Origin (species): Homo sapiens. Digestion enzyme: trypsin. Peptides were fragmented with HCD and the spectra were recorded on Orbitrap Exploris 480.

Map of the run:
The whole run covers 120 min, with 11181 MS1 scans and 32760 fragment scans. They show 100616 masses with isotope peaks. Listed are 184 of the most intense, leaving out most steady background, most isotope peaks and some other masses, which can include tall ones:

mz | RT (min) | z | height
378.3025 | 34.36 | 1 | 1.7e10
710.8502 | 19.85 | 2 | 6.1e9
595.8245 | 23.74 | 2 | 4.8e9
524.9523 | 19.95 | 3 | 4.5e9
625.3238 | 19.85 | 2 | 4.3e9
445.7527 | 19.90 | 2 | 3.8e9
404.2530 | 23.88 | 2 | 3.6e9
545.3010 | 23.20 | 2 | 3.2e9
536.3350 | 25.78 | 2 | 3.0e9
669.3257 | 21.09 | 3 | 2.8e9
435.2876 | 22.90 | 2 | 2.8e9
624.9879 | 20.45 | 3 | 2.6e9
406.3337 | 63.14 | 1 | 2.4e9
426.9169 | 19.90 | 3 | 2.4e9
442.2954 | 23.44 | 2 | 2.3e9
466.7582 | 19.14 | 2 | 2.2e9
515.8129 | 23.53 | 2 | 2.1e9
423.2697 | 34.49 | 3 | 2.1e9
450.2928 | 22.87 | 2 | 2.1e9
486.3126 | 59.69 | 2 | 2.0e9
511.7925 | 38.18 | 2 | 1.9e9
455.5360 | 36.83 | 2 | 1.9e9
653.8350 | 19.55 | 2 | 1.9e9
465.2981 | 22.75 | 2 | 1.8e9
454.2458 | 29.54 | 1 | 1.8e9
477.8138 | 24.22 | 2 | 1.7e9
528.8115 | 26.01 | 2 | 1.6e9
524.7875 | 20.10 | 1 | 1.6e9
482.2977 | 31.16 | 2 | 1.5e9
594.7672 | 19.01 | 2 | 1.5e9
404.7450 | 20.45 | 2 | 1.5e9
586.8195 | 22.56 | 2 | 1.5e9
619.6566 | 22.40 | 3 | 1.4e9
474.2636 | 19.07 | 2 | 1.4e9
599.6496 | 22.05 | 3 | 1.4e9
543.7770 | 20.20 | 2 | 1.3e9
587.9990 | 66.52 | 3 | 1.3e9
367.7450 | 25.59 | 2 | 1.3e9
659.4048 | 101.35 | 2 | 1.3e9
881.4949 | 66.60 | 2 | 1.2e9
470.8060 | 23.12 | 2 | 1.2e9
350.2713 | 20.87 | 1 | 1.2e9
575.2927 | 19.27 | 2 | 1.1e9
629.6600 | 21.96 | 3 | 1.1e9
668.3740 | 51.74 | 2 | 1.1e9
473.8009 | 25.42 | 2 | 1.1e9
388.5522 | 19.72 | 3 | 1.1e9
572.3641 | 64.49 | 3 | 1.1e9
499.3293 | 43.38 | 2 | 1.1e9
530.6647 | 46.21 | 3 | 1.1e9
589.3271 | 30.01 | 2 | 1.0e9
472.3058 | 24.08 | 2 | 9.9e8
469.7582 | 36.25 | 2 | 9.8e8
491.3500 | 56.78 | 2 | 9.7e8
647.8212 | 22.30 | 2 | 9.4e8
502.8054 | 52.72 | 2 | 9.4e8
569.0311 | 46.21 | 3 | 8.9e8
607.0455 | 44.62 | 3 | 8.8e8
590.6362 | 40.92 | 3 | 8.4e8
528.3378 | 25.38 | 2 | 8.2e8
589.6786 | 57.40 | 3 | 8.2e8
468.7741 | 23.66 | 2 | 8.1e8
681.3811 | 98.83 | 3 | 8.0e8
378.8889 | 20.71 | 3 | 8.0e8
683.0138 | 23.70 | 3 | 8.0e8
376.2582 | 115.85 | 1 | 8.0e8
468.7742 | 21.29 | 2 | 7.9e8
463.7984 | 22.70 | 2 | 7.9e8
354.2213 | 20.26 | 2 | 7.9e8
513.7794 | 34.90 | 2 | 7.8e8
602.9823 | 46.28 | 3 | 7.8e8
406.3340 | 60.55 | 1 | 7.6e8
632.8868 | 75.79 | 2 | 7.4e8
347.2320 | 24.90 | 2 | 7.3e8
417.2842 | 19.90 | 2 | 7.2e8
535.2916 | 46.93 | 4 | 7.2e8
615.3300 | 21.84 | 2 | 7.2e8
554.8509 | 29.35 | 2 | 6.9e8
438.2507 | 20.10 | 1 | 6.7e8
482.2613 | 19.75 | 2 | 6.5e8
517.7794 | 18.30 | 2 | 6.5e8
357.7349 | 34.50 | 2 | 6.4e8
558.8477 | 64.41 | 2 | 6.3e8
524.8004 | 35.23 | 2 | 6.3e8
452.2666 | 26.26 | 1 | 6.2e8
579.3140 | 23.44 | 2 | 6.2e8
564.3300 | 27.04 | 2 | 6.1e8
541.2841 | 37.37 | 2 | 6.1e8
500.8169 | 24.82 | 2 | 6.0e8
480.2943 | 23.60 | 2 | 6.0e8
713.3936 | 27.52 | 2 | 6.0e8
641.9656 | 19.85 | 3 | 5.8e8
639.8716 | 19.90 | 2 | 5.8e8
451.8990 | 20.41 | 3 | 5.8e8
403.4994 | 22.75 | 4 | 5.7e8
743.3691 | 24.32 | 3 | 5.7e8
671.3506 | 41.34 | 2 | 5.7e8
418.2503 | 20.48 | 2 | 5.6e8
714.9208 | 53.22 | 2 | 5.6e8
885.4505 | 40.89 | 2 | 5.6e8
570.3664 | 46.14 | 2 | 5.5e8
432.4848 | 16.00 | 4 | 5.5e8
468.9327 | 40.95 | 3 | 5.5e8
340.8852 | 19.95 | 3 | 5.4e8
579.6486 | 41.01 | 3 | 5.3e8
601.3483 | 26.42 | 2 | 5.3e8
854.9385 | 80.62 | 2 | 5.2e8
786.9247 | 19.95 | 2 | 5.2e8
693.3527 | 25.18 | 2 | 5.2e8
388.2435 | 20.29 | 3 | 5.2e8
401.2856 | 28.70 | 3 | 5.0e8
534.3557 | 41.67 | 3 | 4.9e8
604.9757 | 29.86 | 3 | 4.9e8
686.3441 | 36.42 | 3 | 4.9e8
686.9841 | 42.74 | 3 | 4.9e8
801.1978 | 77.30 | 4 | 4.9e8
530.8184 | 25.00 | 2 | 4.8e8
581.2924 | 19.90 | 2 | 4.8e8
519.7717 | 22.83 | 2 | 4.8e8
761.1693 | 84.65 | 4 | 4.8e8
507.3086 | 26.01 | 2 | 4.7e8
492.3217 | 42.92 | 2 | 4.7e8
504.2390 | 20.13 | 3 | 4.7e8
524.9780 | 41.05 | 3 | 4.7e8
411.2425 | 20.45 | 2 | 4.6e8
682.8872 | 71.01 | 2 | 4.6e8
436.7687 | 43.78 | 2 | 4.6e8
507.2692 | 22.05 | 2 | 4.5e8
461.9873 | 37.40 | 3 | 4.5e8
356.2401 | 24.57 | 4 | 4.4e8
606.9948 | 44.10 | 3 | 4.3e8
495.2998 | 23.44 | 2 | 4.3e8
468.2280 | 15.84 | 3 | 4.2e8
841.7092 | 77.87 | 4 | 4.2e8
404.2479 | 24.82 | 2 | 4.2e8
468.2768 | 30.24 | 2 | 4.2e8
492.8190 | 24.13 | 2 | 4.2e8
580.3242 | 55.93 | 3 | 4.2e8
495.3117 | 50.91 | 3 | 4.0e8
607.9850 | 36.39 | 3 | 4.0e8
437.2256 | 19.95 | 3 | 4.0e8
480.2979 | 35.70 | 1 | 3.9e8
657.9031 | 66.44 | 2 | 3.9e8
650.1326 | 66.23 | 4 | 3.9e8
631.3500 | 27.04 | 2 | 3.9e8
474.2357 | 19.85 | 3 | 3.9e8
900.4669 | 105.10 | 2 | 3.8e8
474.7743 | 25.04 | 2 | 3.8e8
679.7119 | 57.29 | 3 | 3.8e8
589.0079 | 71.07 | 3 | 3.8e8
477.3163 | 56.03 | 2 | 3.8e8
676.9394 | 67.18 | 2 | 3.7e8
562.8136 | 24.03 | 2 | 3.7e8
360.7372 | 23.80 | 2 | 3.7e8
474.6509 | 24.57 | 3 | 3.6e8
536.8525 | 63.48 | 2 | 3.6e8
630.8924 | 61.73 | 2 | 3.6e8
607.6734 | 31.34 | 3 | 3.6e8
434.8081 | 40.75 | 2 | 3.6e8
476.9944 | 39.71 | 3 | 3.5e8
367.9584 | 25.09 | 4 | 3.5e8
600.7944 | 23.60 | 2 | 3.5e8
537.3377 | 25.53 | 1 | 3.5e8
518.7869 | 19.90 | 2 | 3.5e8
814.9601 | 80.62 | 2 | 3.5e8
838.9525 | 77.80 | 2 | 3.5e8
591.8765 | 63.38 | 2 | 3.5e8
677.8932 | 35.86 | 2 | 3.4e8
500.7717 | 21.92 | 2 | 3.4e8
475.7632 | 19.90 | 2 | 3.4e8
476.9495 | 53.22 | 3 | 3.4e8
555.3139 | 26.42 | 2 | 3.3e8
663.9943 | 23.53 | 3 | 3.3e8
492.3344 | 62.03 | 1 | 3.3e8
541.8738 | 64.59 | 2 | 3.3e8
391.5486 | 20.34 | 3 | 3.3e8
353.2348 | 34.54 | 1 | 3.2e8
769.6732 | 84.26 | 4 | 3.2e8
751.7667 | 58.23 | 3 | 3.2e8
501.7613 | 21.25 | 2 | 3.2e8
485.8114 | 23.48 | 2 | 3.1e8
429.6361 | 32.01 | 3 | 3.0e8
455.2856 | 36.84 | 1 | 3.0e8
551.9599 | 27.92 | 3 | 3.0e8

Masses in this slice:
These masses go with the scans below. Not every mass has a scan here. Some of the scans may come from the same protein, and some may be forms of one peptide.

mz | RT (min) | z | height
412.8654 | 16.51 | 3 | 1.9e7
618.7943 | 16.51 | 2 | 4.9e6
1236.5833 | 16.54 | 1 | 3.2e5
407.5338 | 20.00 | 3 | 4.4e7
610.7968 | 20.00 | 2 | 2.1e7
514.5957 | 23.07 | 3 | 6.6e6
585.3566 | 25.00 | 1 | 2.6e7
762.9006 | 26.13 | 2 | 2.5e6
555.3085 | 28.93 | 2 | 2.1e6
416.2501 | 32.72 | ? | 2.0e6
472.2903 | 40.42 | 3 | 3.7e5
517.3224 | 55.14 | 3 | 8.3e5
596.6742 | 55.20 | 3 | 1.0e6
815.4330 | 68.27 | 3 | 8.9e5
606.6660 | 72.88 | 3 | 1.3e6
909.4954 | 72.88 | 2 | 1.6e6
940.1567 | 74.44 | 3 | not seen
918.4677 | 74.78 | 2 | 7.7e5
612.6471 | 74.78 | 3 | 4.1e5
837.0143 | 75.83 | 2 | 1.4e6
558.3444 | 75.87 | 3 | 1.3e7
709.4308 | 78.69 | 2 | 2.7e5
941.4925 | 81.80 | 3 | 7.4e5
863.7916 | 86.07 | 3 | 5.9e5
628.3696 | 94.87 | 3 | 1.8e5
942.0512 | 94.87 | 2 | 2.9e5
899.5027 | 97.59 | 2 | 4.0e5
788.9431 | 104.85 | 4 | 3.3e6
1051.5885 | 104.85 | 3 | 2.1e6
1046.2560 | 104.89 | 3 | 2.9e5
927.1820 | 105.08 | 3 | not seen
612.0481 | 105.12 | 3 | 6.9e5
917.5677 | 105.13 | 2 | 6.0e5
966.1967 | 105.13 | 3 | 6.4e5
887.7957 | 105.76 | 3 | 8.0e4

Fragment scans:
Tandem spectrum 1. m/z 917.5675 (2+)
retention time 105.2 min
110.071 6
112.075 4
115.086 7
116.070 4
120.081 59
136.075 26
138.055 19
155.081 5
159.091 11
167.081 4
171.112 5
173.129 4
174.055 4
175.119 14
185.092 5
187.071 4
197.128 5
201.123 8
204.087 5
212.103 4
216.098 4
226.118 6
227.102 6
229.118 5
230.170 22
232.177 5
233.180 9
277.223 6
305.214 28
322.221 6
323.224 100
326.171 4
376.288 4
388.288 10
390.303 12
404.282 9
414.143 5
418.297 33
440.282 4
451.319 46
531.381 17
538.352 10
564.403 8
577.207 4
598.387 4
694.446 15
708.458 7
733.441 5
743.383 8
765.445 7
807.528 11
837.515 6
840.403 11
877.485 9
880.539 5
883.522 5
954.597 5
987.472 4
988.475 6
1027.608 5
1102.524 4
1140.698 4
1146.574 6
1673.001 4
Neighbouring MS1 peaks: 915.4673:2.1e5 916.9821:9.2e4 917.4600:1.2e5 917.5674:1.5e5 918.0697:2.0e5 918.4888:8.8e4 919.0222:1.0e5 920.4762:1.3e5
Matched peaks: immonium F = 120.081, immonium Y = 136.075, tag ion = 305.214, a1 = 390.303, b1 = 418.297, y1 = 451.319, b2 = 531.381, y2 = 538.352, b3 = 694.446, y4 = 708.458, b4 = 807.528, y6 = 880.539, b5 = 954.597, y7 = 1027.608, y8 = 1140.698
Assignment: [TMTpro]-LIYLFTAGLSK[TMTpro]
Confidence in the match: 99%
Runners-up: none
From: Stabilin-1 (STAB1, Q9NY15)

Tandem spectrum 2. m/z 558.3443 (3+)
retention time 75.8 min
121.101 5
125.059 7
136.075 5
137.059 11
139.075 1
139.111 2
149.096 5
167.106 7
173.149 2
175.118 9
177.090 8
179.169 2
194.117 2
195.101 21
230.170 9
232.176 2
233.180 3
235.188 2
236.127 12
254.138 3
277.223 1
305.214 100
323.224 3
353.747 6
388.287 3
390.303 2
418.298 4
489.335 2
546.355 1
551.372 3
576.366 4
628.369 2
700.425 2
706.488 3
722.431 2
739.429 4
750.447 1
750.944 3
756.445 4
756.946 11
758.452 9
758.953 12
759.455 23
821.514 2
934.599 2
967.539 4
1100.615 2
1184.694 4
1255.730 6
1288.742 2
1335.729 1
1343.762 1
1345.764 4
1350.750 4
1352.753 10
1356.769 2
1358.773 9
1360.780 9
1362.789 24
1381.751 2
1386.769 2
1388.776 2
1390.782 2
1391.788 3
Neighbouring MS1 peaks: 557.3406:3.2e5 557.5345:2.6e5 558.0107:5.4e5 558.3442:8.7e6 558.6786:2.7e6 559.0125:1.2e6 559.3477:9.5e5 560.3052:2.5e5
Matched peaks: immonium Y = 136.075, y1 = 175.118, tag ion = 305.214, y3++ = 353.747, a1 = 390.303, b1 = 418.298, b2 = 489.335, b3 = 576.366, y8++ = 628.369, b7++ = 700.425, y3 = 706.488, b4 = 739.429, y4 = 821.514, y5 = 934.599, b6 = 967.539, y7 = 1184.694, y8 = 1255.730
Assignment: [TMTpro]-LASYLDK[TMTpro]VR
Confidence in the match: 90%
Runners-up: none
From: Keratin, type I cytoskeletal 10 (KRT10, P13645) (or a close relative), a common contaminant

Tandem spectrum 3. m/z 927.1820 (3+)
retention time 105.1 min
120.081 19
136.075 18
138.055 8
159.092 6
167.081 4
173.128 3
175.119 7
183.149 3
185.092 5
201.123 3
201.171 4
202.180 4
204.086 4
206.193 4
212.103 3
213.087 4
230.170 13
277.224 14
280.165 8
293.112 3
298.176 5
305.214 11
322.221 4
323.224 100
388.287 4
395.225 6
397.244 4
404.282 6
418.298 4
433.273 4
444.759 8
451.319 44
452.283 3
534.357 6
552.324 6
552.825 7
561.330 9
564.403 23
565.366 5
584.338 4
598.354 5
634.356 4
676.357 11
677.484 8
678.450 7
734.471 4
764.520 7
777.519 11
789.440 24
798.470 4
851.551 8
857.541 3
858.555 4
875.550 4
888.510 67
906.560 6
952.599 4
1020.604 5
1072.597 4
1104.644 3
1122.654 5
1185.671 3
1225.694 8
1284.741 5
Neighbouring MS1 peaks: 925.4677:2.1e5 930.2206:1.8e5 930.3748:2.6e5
Matched peaks: immonium F = 120.081, immonium Y = 136.075, tag ion = 305.214, y1 = 451.319, b1 = 452.283, y2-CH4SO = 534.357, y7-NH3++ = 561.330, b2 = 565.366, y2 = 598.354, b3 = 678.450, y4-CH4SO = 734.471, b4 = 777.519, y4 = 798.470, b5 = 906.560, b6 = 1020.604
Assignment: [TMTpro]-FILVENTYEEVVLQTVM[Oxidation]K[TMTpro]
Confidence in the match: 99%
Runners-up: none
From: Protein Niban 2 (NIBAN2, Q96TA1)

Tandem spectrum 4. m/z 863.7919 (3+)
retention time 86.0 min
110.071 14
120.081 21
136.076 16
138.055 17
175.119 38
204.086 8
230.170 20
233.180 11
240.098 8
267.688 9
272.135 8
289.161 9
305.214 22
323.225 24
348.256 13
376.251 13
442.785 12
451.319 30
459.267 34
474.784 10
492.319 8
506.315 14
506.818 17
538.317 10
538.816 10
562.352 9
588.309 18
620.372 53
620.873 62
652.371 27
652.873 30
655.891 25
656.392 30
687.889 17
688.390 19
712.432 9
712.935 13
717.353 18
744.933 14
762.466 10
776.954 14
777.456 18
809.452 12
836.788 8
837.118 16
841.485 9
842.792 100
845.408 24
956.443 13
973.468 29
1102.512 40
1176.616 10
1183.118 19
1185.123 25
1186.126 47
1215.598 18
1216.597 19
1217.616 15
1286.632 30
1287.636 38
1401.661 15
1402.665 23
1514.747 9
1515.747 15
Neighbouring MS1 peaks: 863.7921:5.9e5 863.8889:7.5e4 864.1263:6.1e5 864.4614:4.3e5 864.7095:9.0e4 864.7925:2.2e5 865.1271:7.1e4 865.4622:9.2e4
Matched peaks: y1 = 175.119, y2-NH3 = 272.135, y2 = 289.161, tag ion = 305.214, y4 = 459.267, b7++ = 538.317, b7++ isotope = 538.816, y5 = 588.309, b9++ = 652.371, b9++ isotope = 652.873, b10++ = 687.889, b10++ isotope = 688.390, y6 = 717.353, y7 = 845.408, y8-NH3 = 956.443, y8 = 973.468, y9 = 1102.512, y10 = 1215.598, y10 isotope = 1216.597, y11 = 1286.632, y11 isotope = 1287.636, y12 = 1401.661, y12 isotope = 1402.665, y13 = 1514.747, y13 isotope = 1515.747
Assignment: [TMTpro]-RTPM[Oxidation]GIVLDALEQQEEGINR
Confidence in the match: 99%
Runners-up: none
From: PRA1 family protein 3 (ARL6IP5, O75915)

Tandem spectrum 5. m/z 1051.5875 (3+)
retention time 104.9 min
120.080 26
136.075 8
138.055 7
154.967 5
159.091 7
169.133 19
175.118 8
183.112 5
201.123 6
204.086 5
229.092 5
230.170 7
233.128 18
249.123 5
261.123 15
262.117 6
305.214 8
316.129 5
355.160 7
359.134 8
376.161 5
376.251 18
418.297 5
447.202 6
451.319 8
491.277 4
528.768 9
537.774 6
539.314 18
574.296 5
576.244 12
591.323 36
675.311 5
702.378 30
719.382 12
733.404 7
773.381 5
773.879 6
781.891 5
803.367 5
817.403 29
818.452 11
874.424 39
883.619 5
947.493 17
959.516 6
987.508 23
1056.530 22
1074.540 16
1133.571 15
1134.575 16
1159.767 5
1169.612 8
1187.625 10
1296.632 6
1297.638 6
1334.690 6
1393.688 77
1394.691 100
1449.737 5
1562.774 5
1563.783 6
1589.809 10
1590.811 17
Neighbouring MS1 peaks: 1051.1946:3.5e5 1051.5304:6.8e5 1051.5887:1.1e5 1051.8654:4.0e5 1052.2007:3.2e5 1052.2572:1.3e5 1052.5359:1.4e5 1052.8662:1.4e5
Matched peaks: immonium Y = 136.075, tag ion = 305.214, b1 = 376.251, y1 = 451.319, b2 = 491.277, b4 = 733.404, y2 = 883.619, y4 = 1159.767
Assignment: [TMTpro]-ADLEM[Oxidation]QIESLTEELAYLK[TMTpro]K[TMTpro]
Confidence in the match: 90%
Runners-up: none
From: Keratin, type I cytoskeletal 10 (KRT10, P13645) (or a close relative), a common contaminant

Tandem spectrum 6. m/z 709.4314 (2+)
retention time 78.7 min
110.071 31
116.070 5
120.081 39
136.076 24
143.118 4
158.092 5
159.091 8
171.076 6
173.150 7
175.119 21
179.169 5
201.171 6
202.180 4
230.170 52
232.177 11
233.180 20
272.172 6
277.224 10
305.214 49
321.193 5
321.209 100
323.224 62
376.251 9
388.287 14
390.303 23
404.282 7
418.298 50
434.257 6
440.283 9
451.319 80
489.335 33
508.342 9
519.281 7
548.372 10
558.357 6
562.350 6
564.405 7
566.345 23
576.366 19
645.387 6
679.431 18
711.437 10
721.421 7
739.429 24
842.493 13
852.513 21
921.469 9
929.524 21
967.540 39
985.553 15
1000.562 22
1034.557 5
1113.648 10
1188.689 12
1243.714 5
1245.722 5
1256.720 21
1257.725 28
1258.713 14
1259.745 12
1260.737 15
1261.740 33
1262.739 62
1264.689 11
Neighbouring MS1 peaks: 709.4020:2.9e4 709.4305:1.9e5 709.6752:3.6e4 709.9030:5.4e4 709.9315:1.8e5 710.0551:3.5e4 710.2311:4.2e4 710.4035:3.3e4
Compared with scan 2, the neutral mass is about 255.16 Da lighter. The peaks in common include that scan's b1, b2, b3, b4 and b6. Shifted by that mass: that scan's y3 to 451.319 (y1 here), y4 to 566.345 (y2 here), y5 to 679.431 (y3 here), y7 to 929.524 (y5 here), y8 to 1000.562 (y6 here).
Matched peaks: immonium Y = 136.076, tag ion = 305.214, a1 = 390.303, b1 = 418.298, y1 = 451.319, b2 = 489.335, a3 = 548.372, b3-H2O = 558.357, y2 = 566.345, b3 = 576.366, y3 = 679.431, a4 = 711.437, b4-H2O = 721.421, b4 = 739.429, y4 = 842.493, b5 = 852.513, y5 = 929.524, b6 = 967.540, y6 = 1000.562
Assignment: [TMTpro]-LASYLDK[TMTpro]
Confidence in the match: 99%
Runners-up: none
From: Keratin, type I cytoskeletal 10 (KRT10, P13645) (or a close relative), a common contaminant

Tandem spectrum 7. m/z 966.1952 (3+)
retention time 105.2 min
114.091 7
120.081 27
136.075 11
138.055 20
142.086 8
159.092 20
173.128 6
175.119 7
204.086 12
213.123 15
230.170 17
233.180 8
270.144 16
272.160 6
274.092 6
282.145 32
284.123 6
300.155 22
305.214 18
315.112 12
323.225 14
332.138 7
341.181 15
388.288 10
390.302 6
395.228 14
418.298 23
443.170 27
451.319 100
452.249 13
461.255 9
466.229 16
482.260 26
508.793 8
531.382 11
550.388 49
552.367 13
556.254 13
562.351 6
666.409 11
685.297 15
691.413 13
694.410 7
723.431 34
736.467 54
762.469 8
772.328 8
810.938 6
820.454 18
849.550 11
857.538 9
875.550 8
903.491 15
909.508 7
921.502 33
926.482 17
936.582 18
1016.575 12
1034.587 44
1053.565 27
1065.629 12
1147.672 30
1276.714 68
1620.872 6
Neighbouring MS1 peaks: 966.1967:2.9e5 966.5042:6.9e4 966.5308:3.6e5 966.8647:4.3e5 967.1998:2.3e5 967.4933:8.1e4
Matched peaks: immonium W = 159.092, int. EPG = 284.123, tag ion = 305.214, int. PGC[Carbamidomethyl] = 315.112, a1 = 390.302, b1 = 418.298, int. PGC[Carbamidomethyl]Q = 443.170, y1 = 451.319, b2 = 531.382, y2 = 550.388, int. PGC[Carbamidomethyl]QL = 556.254, int. PGC[Carbamidomethyl]QLE = 685.297, b3 = 691.413, y3 = 736.467, y11++ = 810.938, b4 = 820.454, y4 = 849.550, b5-H2O = 903.491, b5 = 921.502, y5 = 936.582, b6-H2O = 1016.575, b6 = 1034.587, y6 = 1065.629, b7 = 1147.672, b8 = 1276.714, y11 = 1620.872
Assignment: [TMTpro]-LLC[Carbamidomethyl]ETLLEPGC[Carbamidomethyl]QLESLWVK[TMTpro]
Confidence in the match: 99%
Runners-up: none
From: Ribonuclease inhibitor (RNH1, P13489)

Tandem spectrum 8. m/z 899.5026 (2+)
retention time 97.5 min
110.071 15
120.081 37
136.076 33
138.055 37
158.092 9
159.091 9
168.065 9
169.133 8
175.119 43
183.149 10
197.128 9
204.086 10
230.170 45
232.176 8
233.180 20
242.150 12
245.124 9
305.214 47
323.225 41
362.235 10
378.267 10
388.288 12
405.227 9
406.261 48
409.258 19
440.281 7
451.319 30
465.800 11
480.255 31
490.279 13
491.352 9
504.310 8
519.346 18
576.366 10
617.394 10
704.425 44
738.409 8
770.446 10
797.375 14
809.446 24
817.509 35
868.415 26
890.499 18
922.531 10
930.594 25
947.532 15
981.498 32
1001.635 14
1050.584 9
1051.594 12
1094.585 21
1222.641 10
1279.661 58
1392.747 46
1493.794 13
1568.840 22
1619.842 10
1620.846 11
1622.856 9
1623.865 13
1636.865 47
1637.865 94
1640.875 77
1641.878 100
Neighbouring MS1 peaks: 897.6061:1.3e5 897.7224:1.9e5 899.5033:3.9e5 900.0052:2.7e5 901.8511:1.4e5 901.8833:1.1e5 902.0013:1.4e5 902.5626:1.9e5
Matched peaks: immonium F = 120.081, y1-NH3 = 158.092, y1 = 175.119, y2-NH3 = 245.124, tag ion = 305.214, a1 = 378.267, b1 = 406.261, y4 = 480.255, a2 = 491.352, b2 = 519.346, b3 = 576.366, b4 = 704.425, y7 = 797.375, b5 = 817.509, y8 = 868.415, precursor-H2O++ = 890.499, b6 = 930.594, y9 = 981.498, b7 = 1001.635, y10 = 1094.585, y11 = 1222.641, y12 = 1279.661, y13 = 1392.747
Assignment: [TMTpro]-TIGQILASTEAFSR
Confidence in the match: 99%
Runners-up: none
From: Stabilin-1 (STAB1, Q9NY15)

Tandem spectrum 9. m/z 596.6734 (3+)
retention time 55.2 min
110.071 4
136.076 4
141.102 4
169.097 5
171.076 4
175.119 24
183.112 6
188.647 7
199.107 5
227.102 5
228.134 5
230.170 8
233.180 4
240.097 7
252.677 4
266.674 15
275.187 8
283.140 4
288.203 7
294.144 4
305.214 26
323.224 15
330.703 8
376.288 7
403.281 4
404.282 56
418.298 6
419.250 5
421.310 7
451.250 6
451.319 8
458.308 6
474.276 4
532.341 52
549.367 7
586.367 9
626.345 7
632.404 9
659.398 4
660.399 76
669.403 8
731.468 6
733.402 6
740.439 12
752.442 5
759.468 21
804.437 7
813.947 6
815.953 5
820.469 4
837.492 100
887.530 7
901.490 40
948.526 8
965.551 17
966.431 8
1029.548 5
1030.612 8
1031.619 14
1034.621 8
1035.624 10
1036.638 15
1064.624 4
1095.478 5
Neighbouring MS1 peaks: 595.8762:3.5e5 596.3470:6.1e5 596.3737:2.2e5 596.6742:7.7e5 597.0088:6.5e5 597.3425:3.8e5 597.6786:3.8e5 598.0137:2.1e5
Matched peaks: int. PA-CO = 141.102, int. PA = 169.097, y1 = 175.119, int. QV = 228.134, y2 = 288.203, tag ion = 305.214, a1 = 376.288, b1 = 404.282, y8-CH4SO++ = 419.250, y8++ = 451.250, y4 = 458.308, b2 = 532.341, y5 = 586.367, a3 = 632.404, b3 = 660.399, y6-CH4SO = 669.403, a4 = 731.468, y6 = 733.402, y7-CH4SO = 740.439, b4 = 759.468, y7 = 804.437, y8-CH4SO = 837.492, b5 = 887.530, y8 = 901.490, y9-CH4SO = 965.551, y9 = 1029.548, y10-CH4SO = 1064.624
Assignment: [TMTpro]-VQQVQPAM[Oxidation]QAVIR
Confidence in the match: 99%
Runners-up: none
From: Protein Niban 2 (NIBAN2, Q96TA1)

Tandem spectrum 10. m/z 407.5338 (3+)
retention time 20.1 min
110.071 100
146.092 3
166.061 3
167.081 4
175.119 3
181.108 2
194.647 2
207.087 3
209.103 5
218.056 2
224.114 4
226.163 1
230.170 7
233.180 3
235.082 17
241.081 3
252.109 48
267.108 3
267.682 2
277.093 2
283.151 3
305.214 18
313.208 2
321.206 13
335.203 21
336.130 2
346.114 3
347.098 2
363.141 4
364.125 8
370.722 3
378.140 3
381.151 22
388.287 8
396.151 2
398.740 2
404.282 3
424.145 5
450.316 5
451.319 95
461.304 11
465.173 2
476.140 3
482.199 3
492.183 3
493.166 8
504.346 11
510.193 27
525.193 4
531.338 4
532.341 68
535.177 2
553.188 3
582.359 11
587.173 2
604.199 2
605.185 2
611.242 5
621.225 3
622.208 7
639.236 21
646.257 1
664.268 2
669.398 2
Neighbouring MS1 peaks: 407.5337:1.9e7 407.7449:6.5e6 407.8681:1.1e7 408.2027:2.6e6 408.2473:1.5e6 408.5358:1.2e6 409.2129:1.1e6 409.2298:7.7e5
Matched peaks: immonium H = 110.071, a2 = 224.114, y1++ = 226.163, b2-NH3 = 235.082, b2 = 252.109, int. HE = 267.108, tag ion = 305.214, b3-H2O = 363.141, b3-NH3 = 364.125, int. HEE-H2O = 378.140, b3 = 381.151, int. HEE = 396.151, y1 = 451.319, a4 = 482.199, b4-H2O = 492.183, b4-NH3 = 493.166, b4 = 510.193, int. HEEE = 525.193, y2 = 582.359, a5 = 611.242, b5-H2O = 621.225, b5-NH3 = 622.208, b5 = 639.236
Assignment: NHEEEMK[TMTpro]
Confidence in the match: 98%
Runners-up: none
From: Keratin, type I cytoskeletal 10 (KRT10, P13645) (or a close relative), a common contaminant

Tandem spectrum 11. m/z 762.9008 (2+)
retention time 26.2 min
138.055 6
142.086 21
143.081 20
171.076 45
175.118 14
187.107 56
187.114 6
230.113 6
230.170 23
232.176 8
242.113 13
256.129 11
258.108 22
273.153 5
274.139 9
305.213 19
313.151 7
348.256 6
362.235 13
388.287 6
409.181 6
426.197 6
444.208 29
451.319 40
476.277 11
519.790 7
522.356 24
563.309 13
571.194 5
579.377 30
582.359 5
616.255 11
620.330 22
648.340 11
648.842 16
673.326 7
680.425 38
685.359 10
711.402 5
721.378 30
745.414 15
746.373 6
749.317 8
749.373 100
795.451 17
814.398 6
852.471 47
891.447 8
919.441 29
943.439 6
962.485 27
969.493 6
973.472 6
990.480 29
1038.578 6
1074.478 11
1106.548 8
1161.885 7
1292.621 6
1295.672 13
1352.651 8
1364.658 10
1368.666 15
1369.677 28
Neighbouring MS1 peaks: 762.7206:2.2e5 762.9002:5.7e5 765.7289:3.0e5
Relative to scan 10, the neutral mass is about 304.21 Da heavier. Shared peaks include that scan's y1 and y2. Moved by the same mass: that scan's b3 to 685.359, b4 to 814.398, b5 to 943.439.
Matched peaks: tag ion = 305.213, y1 = 451.319, y2 = 582.359, b3 = 685.359, y3 = 711.402, b4 = 814.398, b5 = 943.439, y5 = 969.493, b6 = 1074.478, y6 = 1106.548
Assignment: [TMTpro]-NHEEEMK[TMTpro]
Confidence in the match: 90%
Runners-up: none
From: Keratin, type I cytoskeletal 10 (KRT10, P13645) (or a close relative), a common contaminant

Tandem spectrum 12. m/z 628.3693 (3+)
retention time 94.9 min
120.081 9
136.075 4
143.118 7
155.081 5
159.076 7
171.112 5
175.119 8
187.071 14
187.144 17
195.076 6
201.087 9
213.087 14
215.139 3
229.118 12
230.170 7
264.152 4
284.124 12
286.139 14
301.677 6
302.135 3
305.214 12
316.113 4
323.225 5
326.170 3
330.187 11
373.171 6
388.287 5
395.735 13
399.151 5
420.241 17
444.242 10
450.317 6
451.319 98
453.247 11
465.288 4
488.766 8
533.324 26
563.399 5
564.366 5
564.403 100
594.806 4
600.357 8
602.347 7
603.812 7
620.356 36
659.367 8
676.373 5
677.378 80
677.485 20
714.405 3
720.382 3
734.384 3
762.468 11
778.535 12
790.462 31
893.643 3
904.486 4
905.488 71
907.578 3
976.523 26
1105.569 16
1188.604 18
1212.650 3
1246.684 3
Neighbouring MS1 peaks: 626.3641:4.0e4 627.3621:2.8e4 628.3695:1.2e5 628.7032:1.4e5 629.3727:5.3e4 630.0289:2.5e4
Matched peaks: int. GL-CO = 143.118, int. DA-CO = 159.076, int. GL = 171.112, int. DA = 187.071, int. TL-CO = 187.144, int. AE = 201.087, int. TL = 215.139, int. LD = 229.118, int. AET-H2O = 284.124, int. GLD = 286.139, int. AET = 302.135, tag ion = 305.214, int. DAE = 316.113, int. SGLD = 373.171, b1 = 420.241, y1 = 451.319, b2 = 533.324, y2 = 564.403, b3-H2O = 602.347, b3 = 620.356, b4-H2O = 659.367, b4 = 677.378, y3 = 677.485, a5 = 762.468, y4 = 778.535, b5 = 790.462, b6 = 905.488, y5 = 907.578, b7 = 976.523, b8 = 1105.569, b9-H2O = 1188.604
Assignment: [TMTpro]-DLSGLDAETLLK[TMTpro]
Confidence in the match: 99%
Runners-up: none
From: Tyrosine-protein phosphatase non-receptor type 6 (PTPN6, P29350)

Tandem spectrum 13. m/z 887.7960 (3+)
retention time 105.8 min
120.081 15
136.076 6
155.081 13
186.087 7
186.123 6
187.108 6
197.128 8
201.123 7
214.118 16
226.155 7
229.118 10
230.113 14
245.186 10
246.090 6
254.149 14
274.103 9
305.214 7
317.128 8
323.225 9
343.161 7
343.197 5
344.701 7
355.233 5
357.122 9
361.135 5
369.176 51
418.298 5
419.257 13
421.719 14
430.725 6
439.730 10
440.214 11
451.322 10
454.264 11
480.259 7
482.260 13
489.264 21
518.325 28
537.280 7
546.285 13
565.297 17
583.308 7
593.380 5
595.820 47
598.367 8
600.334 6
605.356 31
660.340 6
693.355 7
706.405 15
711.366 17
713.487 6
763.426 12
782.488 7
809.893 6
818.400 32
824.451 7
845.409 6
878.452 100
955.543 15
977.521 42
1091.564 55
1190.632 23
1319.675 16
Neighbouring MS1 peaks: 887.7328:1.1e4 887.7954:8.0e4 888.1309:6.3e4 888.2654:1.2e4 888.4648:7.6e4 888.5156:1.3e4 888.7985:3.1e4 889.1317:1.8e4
Matched peaks: y2 = 245.186, int. PGV = 254.149, int. TGD = 274.103, tag ion = 305.214, int. MNA = 317.128, int. NVE = 343.161, int. LTQ = 343.197, y3-H2O = 355.233, int. STGD = 361.135, int. PGVD = 369.176, b1 = 419.257, int. PGVDL = 482.260, b2 = 518.325, int. PGVDLT = 583.308, b3 = 605.356, b4 = 706.405, b5 = 763.426, b6 = 878.452, y9 = 955.543, b7 = 977.521, b8 = 1091.564, b9 = 1190.632, b10 = 1319.675
Assignment: [TMTpro]-NVSTGDVNVEMNAAPGVDLTQLL
Confidence in the match: 99%
Runners-up: none
From: Keratin, type I cytoskeletal 10 (KRT10, P13645) (or a close relative), a common contaminant

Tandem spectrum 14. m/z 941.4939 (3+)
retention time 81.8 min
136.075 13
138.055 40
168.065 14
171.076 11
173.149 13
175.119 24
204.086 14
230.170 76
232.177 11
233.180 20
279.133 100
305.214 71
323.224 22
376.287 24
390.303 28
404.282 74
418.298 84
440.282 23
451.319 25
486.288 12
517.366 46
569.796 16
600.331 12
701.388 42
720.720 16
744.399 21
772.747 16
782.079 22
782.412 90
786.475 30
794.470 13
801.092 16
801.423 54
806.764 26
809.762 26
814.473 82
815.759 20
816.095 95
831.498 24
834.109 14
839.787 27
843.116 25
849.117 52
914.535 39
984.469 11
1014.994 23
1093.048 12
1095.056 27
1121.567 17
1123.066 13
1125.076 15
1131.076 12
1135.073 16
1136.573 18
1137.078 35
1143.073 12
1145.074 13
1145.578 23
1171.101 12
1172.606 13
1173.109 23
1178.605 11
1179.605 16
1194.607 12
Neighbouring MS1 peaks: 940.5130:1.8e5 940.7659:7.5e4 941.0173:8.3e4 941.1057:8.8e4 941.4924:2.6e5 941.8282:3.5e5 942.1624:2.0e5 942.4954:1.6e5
Matched peaks: nothing assigned
Assignment: no reliable match

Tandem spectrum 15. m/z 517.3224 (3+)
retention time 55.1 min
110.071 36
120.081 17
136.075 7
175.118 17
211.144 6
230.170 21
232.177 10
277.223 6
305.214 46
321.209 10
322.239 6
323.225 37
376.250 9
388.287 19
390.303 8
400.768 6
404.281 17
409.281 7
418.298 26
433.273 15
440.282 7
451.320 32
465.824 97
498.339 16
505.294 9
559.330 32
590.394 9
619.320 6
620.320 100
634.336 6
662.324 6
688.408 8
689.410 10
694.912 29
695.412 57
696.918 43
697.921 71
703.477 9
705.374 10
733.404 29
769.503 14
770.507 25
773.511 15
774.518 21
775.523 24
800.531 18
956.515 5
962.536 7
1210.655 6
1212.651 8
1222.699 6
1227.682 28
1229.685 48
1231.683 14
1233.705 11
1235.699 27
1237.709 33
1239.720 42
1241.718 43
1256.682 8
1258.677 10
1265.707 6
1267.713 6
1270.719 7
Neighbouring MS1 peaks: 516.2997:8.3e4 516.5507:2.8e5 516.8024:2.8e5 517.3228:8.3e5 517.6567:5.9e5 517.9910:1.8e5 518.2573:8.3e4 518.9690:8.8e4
Matched peaks: tag ion = 305.214, b1 = 376.250, y4-NH3++ = 400.768, y4++ = 409.281, y1 = 451.320, y5++ = 465.824, b2 = 505.294, y2-NH3 = 590.394, b3 = 620.320, y3-NH3 = 703.477, b4 = 733.404, y4-NH3 = 800.531
Assignment: [TMTpro]-AEDLPLRK[TMTpro]
Confidence in the match: 75%
Runners-up: none
From: Extended synaptotagmin-1 (ESYT1, Q9BSJ8), if the peptide is right

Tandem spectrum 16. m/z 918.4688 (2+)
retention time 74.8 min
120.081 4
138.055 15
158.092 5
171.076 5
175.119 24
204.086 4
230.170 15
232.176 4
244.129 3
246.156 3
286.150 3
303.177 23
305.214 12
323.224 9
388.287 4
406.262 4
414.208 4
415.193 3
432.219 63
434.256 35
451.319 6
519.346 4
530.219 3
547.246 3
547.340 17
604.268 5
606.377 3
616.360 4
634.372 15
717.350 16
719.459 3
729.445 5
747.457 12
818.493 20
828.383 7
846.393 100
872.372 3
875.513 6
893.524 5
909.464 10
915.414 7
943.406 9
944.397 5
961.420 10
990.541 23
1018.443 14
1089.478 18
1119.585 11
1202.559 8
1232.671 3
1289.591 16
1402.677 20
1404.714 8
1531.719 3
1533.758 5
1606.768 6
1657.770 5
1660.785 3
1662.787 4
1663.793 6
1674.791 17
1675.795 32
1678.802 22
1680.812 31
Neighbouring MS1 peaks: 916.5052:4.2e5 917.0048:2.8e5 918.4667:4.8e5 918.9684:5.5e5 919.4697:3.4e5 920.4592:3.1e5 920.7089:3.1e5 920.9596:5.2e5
Matched peaks: y1-NH3 = 158.092, y1 = 175.119, y2 = 246.156, y3-NH3 = 286.150, y3 = 303.177, tag ion = 305.214, a1 = 406.262, y4-H2O = 414.208, y4-NH3 = 415.193, y4 = 432.219, b1 = 434.256, a2 = 519.346, y5-NH3 = 530.219, y5 = 547.246, b2 = 547.340, y6 = 604.268, a3 = 606.377, b3-H2O = 616.360, b3 = 634.372, y7 = 717.350, a4 = 719.459, b4-H2O = 729.445, b4 = 747.457, b5 = 818.493, y8-H2O = 828.383, y8 = 846.393, b6 = 875.513, precursor-H2O++ = 909.464, y9-H2O = 943.406, y9-NH3 = 944.397, y9 = 961.420, b7 = 990.541, y10 = 1018.443, y11 = 1089.478, b8 = 1119.585, y12 = 1202.559, b9 = 1232.671, y13 = 1289.591, y14 = 1402.677, b11 = 1404.714, b12 = 1533.758
Assignment: [TMTpro]-ELSLAGN[Deamidated]ELGDEGAR
Confidence in the match: 99%
Runners-up: none
From: Ribonuclease inhibitor (RNH1, P13489)

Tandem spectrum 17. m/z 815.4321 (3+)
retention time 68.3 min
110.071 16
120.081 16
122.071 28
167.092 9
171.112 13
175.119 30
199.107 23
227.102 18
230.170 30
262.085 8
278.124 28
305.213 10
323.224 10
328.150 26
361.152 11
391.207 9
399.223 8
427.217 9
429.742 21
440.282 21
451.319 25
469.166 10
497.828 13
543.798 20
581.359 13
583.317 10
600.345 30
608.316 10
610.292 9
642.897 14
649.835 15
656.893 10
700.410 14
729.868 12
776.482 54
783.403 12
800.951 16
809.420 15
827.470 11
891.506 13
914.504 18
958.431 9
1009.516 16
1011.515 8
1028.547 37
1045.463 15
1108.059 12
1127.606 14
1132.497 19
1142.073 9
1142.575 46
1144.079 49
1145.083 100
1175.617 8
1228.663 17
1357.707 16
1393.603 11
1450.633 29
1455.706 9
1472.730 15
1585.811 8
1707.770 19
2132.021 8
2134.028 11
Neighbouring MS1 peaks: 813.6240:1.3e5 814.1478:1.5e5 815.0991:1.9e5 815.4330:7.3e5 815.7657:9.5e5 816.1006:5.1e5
Matched peaks: immonium F = 120.081, y1 = 175.119, tag ion = 305.213, y3-H2O = 391.207, b4++ = 497.828, y6 = 610.292, b8++ = 656.893, b9++ = 700.410, b12++ = 800.951, precursor-H2O+++ = 809.420, y10 = 958.431, b17-H2O++ = 1009.516, y11 = 1045.463, y12 = 1132.497, y15 = 1393.603, y16 = 1450.633, y19 = 1707.770
Assignment: [TMTpro]-K[TMTpro]GSLGGGFSSGGFSGGSFSR
Confidence in the match: 90%
Runners-up: none
From: Keratin, type I cytoskeletal 10 (KRT10, P13645) (or a close relative), a common contaminant

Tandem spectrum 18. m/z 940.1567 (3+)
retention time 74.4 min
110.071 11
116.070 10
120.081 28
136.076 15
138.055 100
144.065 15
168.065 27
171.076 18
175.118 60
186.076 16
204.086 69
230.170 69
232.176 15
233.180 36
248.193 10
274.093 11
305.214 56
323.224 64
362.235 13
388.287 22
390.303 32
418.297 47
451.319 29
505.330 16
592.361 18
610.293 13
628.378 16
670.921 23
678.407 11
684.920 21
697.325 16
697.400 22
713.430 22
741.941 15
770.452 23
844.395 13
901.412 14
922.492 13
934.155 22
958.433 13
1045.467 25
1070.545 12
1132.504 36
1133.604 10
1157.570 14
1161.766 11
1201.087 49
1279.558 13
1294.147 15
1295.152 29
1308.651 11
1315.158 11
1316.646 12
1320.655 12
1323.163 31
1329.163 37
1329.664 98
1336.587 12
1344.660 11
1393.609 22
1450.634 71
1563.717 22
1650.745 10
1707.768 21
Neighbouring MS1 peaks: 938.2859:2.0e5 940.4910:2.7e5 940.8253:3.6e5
Against scan 17, the neutral mass is about 374.17 Da heavier. Shared peaks include scan 17's y1, y6, y10, y11, y12, y15, y16 and y19. Shifted by that mass, divided by the ion's charge: scan 17's b4++ to 684.920 (b8++ here).
Matched peaks: immonium F = 120.081, y1 = 175.118, tag ion = 305.214, a1 = 390.303, b1 = 418.297, b2 = 505.330, b3 = 592.361, y6 = 610.293, b7++ = 628.378, b8++ = 684.920, y7 = 697.325, b9++ = 713.430, b10++ = 741.941, b11++ = 770.452, y8 = 844.395, y9 = 901.412, precursor-H2O+++ = 934.155, y10 = 958.433, y11 = 1045.467, y20++ = 1070.545, y12 = 1132.504, b19++ = 1133.604, y22++ = 1157.570, y23++ = 1201.087, y13 = 1279.558, y14 = 1336.587, y15 = 1393.609, y16 = 1450.634, y17 = 1563.717, y18 = 1650.745, y19 = 1707.768
Assignment: [TMTpro]-ISSSK[TMTpro]GSLGGGFSSGGFSGGSFSR
Confidence in the match: 99%
Runners-up: none
From: Keratin, type I cytoskeletal 10 (KRT10, P13645) (or a close relative), a common contaminant

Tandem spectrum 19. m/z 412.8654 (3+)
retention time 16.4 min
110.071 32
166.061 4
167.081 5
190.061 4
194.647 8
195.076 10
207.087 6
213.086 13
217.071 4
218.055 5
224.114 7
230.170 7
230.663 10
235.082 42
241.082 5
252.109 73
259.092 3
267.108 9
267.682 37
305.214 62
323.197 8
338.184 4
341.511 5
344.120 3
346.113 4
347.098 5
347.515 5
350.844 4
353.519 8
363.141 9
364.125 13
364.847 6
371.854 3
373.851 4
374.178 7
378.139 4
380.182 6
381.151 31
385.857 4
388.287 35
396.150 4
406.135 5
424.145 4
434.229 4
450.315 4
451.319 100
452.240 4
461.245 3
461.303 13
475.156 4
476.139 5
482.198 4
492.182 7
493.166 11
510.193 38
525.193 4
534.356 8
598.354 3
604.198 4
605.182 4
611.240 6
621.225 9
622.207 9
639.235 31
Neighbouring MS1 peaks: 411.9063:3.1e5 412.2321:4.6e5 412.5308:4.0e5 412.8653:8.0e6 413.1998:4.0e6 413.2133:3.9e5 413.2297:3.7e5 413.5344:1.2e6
Compared with scan 10, the neutral mass is about 15.99 Da heavier. Recurring here: that scan's b2, b3, b4, b5 and y1. Shifted by that mass: that scan's y2 to 598.354.
Matched peaks: immonium H = 110.071, a2 = 224.114, b2-NH3 = 235.082, int. EE-H2O = 241.082, b2 = 252.109, int. EE = 259.092, int. HE = 267.108, tag ion = 305.214, b3-H2O = 363.141, b3-NH3 = 364.125, int. HEE-H2O = 378.139, b3 = 381.151, int. HEE = 396.150, y1 = 451.319, a4 = 482.198, b4-H2O = 492.182, b4-NH3 = 493.166, b4 = 510.193, int. HEEE = 525.193, y2-CH4SO = 534.356, y2 = 598.354, a5 = 611.240, b5-H2O = 621.225, b5-NH3 = 622.207, b5 = 639.235
Assignment: NHEEEM[Oxidation]K[TMTpro]
Confidence in the match: 99%
Runners-up: none
From: Keratin, type I cytoskeletal 10 (KRT10, P13645) (or a close relative), a common contaminant

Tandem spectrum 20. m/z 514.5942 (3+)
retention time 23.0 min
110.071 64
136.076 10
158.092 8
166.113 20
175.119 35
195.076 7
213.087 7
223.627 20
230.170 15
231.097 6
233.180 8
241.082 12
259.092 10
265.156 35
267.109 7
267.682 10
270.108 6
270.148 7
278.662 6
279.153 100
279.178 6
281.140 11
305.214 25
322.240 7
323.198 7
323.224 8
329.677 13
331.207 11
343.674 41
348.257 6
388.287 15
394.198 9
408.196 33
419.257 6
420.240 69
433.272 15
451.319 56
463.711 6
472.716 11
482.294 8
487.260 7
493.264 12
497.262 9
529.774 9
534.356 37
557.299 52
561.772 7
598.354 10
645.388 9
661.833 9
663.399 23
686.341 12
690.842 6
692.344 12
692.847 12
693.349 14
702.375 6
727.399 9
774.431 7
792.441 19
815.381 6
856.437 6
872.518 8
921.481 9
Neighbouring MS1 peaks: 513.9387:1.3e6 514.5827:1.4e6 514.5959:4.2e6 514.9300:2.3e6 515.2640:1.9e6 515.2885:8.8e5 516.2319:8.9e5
Compared with scan 19, this peptide measures about 305.19 Da heavier. The peaks in common include scan 19's y1 and y2. Shifted by that mass: that scan's b2 to 557.299, b3 to 686.341, b4 to 815.381.
Matched peaks: immonium H = 110.071, int. EE-CO = 231.097, int. EE-H2O = 241.082, int. EE = 259.092, int. HE = 267.109, b2-H2O++ = 270.148, b2++ = 279.153, tag ion = 305.214, b3++ = 343.674, b4++ = 408.196, b1 = 420.240, y1 = 451.319, b5-H2O++ = 463.711, b5++ = 472.716, precursor-CH4SO+++ = 493.264, y6-CH4SO++ = 529.774, y2-CH4SO = 534.356, b2 = 557.299, y6++ = 561.772, y2 = 598.354, y3-CH4SO = 663.399, b3 = 686.341, y3 = 727.399, y4-CH4SO = 792.441, b4 = 815.381, y4 = 856.437, y5-CH4SO = 921.481
Assignment: [TMTpro]-N[Deamidated]HEEEM[Oxidation]K[TMTpro]
Confidence in the match: 98%
Runners-up: none
From: Keratin, type I cytoskeletal 10 (KRT10, P13645) (or a close relative), a common contaminant

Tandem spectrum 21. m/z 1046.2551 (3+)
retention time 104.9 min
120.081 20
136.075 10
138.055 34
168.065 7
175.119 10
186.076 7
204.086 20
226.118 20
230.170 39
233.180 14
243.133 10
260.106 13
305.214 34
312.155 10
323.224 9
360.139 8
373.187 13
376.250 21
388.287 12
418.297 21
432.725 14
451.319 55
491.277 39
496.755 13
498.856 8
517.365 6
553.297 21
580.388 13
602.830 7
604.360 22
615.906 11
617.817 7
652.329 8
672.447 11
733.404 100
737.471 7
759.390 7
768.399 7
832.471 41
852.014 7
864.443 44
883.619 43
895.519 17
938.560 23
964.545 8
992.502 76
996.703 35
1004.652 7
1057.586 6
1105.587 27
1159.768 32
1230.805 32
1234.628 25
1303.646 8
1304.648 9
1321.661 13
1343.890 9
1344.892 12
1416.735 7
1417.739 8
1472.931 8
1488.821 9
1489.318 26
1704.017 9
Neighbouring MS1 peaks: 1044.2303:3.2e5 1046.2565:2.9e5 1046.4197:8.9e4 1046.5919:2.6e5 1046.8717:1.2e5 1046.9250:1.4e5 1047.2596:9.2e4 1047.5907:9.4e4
Compared with scan 5, the neutral mass is about 16.00 Da lighter. The peaks in common include scan 5's b1, b2, b4, y1, y2 and y4.
Matched peaks: immonium Y = 136.075, int. LE = 243.133, int. MQ = 260.106, tag ion = 305.214, int. TEE = 360.139, int. MQI = 373.187, b1 = 376.250, y1 = 451.319, b2 = 491.277, y3++ = 498.856, y4++ = 580.388, b3 = 604.360, y5++ = 615.906, y6++ = 672.447, b4 = 733.404, y9++ = 852.014, b5 = 864.443, y2 = 883.619, b6 = 992.502, y3 = 996.703, b7 = 1105.587, y4 = 1159.768, y5 = 1230.805, b8 = 1234.628, b9-H2O = 1303.646, b9-H2O isotope = 1304.648, b9 = 1321.661, y6 = 1343.890, y6 isotope = 1344.892, b10-H2O = 1416.735, b10-H2O isotope = 1417.739, y7 = 1472.931
Assignment: [TMTpro]-ADLEMQIESLTEELAYLK[TMTpro]K[TMTpro]
Confidence in the match: 99%
Runners-up: none
From: Keratin, type I cytoskeletal 10 (KRT10, P13645) (or a close relative), a common contaminant

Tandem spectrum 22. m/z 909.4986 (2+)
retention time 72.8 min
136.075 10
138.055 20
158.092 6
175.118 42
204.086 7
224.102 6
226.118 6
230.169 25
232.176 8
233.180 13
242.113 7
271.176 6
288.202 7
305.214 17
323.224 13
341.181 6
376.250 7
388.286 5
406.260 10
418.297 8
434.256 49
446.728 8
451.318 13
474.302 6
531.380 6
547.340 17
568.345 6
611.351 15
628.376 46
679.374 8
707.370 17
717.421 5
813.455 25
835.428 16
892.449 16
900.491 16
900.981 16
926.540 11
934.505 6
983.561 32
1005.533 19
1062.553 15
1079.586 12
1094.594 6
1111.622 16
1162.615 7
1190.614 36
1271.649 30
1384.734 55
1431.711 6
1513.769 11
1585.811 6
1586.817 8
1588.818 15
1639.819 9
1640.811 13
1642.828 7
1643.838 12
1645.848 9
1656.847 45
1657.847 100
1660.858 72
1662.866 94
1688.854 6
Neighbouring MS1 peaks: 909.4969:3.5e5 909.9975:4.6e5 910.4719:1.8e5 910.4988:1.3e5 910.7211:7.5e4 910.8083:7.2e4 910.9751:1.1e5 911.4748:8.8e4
Matched peaks: y1-NH3 = 158.092, y1 = 175.118, int. PGS-H2O = 224.102, int. QP = 226.118, int. PGS = 242.113, y2-NH3 = 271.176, y2 = 288.202, tag ion = 305.214, int. PGSV = 341.181, a1 = 406.260, b1 = 434.256, y4 = 474.302, b2 = 547.340, y6-NH3 = 611.351, y6 = 628.376, a3 = 679.374, b3 = 707.370, y8 = 813.455, b4 = 835.428, b5 = 892.449, precursor-H2O++ = 900.491, precursor-NH3++ = 900.981, y9 = 926.540, y10 = 983.561, b6 = 1005.533, b7 = 1062.553, y11-NH3 = 1094.594, y11 = 1111.622, a8 = 1162.615, b8 = 1190.614, y12 = 1271.649, y13 = 1384.734, b11 = 1431.711, b12-NH3 = 1513.769
Assignment: [TMTpro]-ELC[Carbamidomethyl]QGLGQPGSVLR
Confidence in the match: 99%
Runners-up: none
From: Ribonuclease inhibitor (RNH1, P13489)

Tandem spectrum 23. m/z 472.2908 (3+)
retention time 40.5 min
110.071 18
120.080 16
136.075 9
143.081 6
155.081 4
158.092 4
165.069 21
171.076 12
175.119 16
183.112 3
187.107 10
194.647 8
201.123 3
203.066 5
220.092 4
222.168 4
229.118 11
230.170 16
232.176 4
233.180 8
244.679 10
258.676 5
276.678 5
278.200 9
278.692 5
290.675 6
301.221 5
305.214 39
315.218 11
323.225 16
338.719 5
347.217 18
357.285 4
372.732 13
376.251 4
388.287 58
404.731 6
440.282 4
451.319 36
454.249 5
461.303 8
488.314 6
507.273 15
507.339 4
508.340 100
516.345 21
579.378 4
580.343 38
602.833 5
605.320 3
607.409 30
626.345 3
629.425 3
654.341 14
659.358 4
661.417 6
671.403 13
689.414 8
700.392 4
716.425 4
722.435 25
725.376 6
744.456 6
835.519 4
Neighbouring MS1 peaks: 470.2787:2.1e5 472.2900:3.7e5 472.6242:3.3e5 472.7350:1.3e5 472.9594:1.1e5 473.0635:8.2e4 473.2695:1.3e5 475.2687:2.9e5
Matched peaks: b2++ = 290.675, tag ion = 305.214, b3++ = 347.217, b4++ = 404.731, y1 = 451.319, y2 = 508.340, b2-CH4SO = 516.345, b2 = 580.343, y3 = 607.409, b3-CH4SO = 629.425, int. K[TMTpro]LD = 661.417, y4 = 722.435, b4-CH4SO = 744.456, y5 = 835.519
Assignment: M[Oxidation]K[TMTpro]LDVGK[TMTpro]
Confidence in the match: 98%
Runners-up: none
From: Extended synaptotagmin-1 (ESYT1, Q9BSJ8)

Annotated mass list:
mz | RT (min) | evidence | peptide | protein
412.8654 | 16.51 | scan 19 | NHEEEM[Oxidation]K[TMTpro] | KRT10 (or a close relative), a contaminant
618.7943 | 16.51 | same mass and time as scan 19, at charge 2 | NHEEEM[Oxidation]K[TMTpro] | KRT10 (or a close relative), a contaminant
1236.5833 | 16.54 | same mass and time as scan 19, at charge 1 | NHEEEM[Oxidation]K[TMTpro] | KRT10 (or a close relative), a contaminant
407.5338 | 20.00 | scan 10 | NHEEEMK[TMTpro] | KRT10 (or a close relative), a contaminant
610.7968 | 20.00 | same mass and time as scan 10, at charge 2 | NHEEEMK[TMTpro] | KRT10 (or a close relative), a contaminant
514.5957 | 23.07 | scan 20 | [TMTpro]-N[Deamidated]HEEEM[Oxidation]K[TMTpro] | KRT10 (or a close relative), a contaminant
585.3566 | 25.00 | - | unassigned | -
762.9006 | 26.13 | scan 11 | [TMTpro]-NHEEEMK[TMTpro] | KRT10 (or a close relative), a contaminant
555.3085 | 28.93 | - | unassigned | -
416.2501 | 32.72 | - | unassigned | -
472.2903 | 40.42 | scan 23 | M[Oxidation]K[TMTpro]LDVGK[TMTpro] | ESYT1
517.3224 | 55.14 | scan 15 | [TMTpro]-AEDLPLRK[TMTpro] (uncertain) | ESYT1, if the peptide is right
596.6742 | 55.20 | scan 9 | [TMTpro]-VQQVQPAM[Oxidation]QAVIR | NIBAN2
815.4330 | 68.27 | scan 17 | [TMTpro]-K[TMTpro]GSLGGGFSSGGFSGGSFSR | KRT10 (or a close relative), a contaminant
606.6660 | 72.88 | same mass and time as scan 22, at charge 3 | [TMTpro]-ELC[Carbamidomethyl]QGLGQPGSVLR | RNH1
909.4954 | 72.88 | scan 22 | [TMTpro]-ELC[Carbamidomethyl]QGLGQPGSVLR | RNH1
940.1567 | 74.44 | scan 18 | [TMTpro]-ISSSK[TMTpro]GSLGGGFSSGGFSGGSFSR | KRT10 (or a close relative), a contaminant
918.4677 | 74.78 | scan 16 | [TMTpro]-ELSLAGN[Deamidated]ELGDEGAR | RNH1
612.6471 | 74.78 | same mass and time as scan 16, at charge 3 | [TMTpro]-ELSLAGN[Deamidated]ELGDEGAR | RNH1
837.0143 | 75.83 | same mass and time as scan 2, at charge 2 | [TMTpro]-LASYLDK[TMTpro]VR | KRT10 (or a close relative), a contaminant
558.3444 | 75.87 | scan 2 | [TMTpro]-LASYLDK[TMTpro]VR | KRT10 (or a close relative), a contaminant
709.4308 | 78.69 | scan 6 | [TMTpro]-LASYLDK[TMTpro] | KRT10 (or a close relative), a contaminant
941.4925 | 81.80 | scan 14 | unassigned | -
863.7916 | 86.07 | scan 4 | [TMTpro]-RTPM[Oxidation]GIVLDALEQQEEGINR | ARL6IP5
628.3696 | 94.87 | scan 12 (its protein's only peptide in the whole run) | [TMTpro]-DLSGLDAETLLK[TMTpro] | PTPN6 (rests on one peptide)
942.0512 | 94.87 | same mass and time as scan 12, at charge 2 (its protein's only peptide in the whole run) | [TMTpro]-DLSGLDAETLLK[TMTpro] | PTPN6 (rests on one peptide)
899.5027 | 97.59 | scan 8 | [TMTpro]-TIGQILASTEAFSR | STAB1
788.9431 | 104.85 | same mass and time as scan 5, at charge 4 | [TMTpro]-ADLEM[Oxidation]QIESLTEELAYLK[TMTpro]K[TMTpro] | KRT10 (or a close relative), a contaminant
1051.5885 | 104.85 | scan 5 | [TMTpro]-ADLEM[Oxidation]QIESLTEELAYLK[TMTpro]K[TMTpro] | KRT10 (or a close relative), a contaminant
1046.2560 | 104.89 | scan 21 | [TMTpro]-ADLEMQIESLTEELAYLK[TMTpro]K[TMTpro] | KRT10 (or a close relative), a contaminant
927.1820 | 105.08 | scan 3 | [TMTpro]-FILVENTYEEVVLQTVM[Oxidation]K[TMTpro] | NIBAN2
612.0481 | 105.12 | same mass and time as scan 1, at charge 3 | [TMTpro]-LIYLFTAGLSK[TMTpro] | STAB1
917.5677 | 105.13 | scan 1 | [TMTpro]-LIYLFTAGLSK[TMTpro] | STAB1
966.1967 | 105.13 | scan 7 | [TMTpro]-LLC[Carbamidomethyl]ETLLEPGC[Carbamidomethyl]QLESLWVK[TMTpro] | RNH1
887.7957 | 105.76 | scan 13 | [TMTpro]-NVSTGDVNVEMNAAPGVDLTQLL | KRT10 (or a close relative), a contaminant

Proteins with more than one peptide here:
- Scans 1 and 8: 2 peptides of Stabilin-1 (STAB1, Q9NY15). These scans cover residues 508-521 and 559-569 of its 2570 residues.
- Scans 2, 5, 6, 10, 11, 13, 17, 18, 19, 20 and 21: 7 peptides of Keratin, type I cytoskeletal 10 (KRT10, P13645), a common contaminant. These scans cover residues 36-59, 157-165, 267-292 and 296-318 of its 584 residues. 3 of the peptides could also come from a close relative.
- Scans 3 and 9: 2 peptides of Protein Niban 2 (NIBAN2, Q96TA1). These scans cover residues 294-306 and 530-547 of its 746 residues.
- Scans 7, 16 and 22: 3 peptides of Ribonuclease inhibitor (RNH1, P13489). These scans cover residues 288-321 and 360-373 of its 461 residues.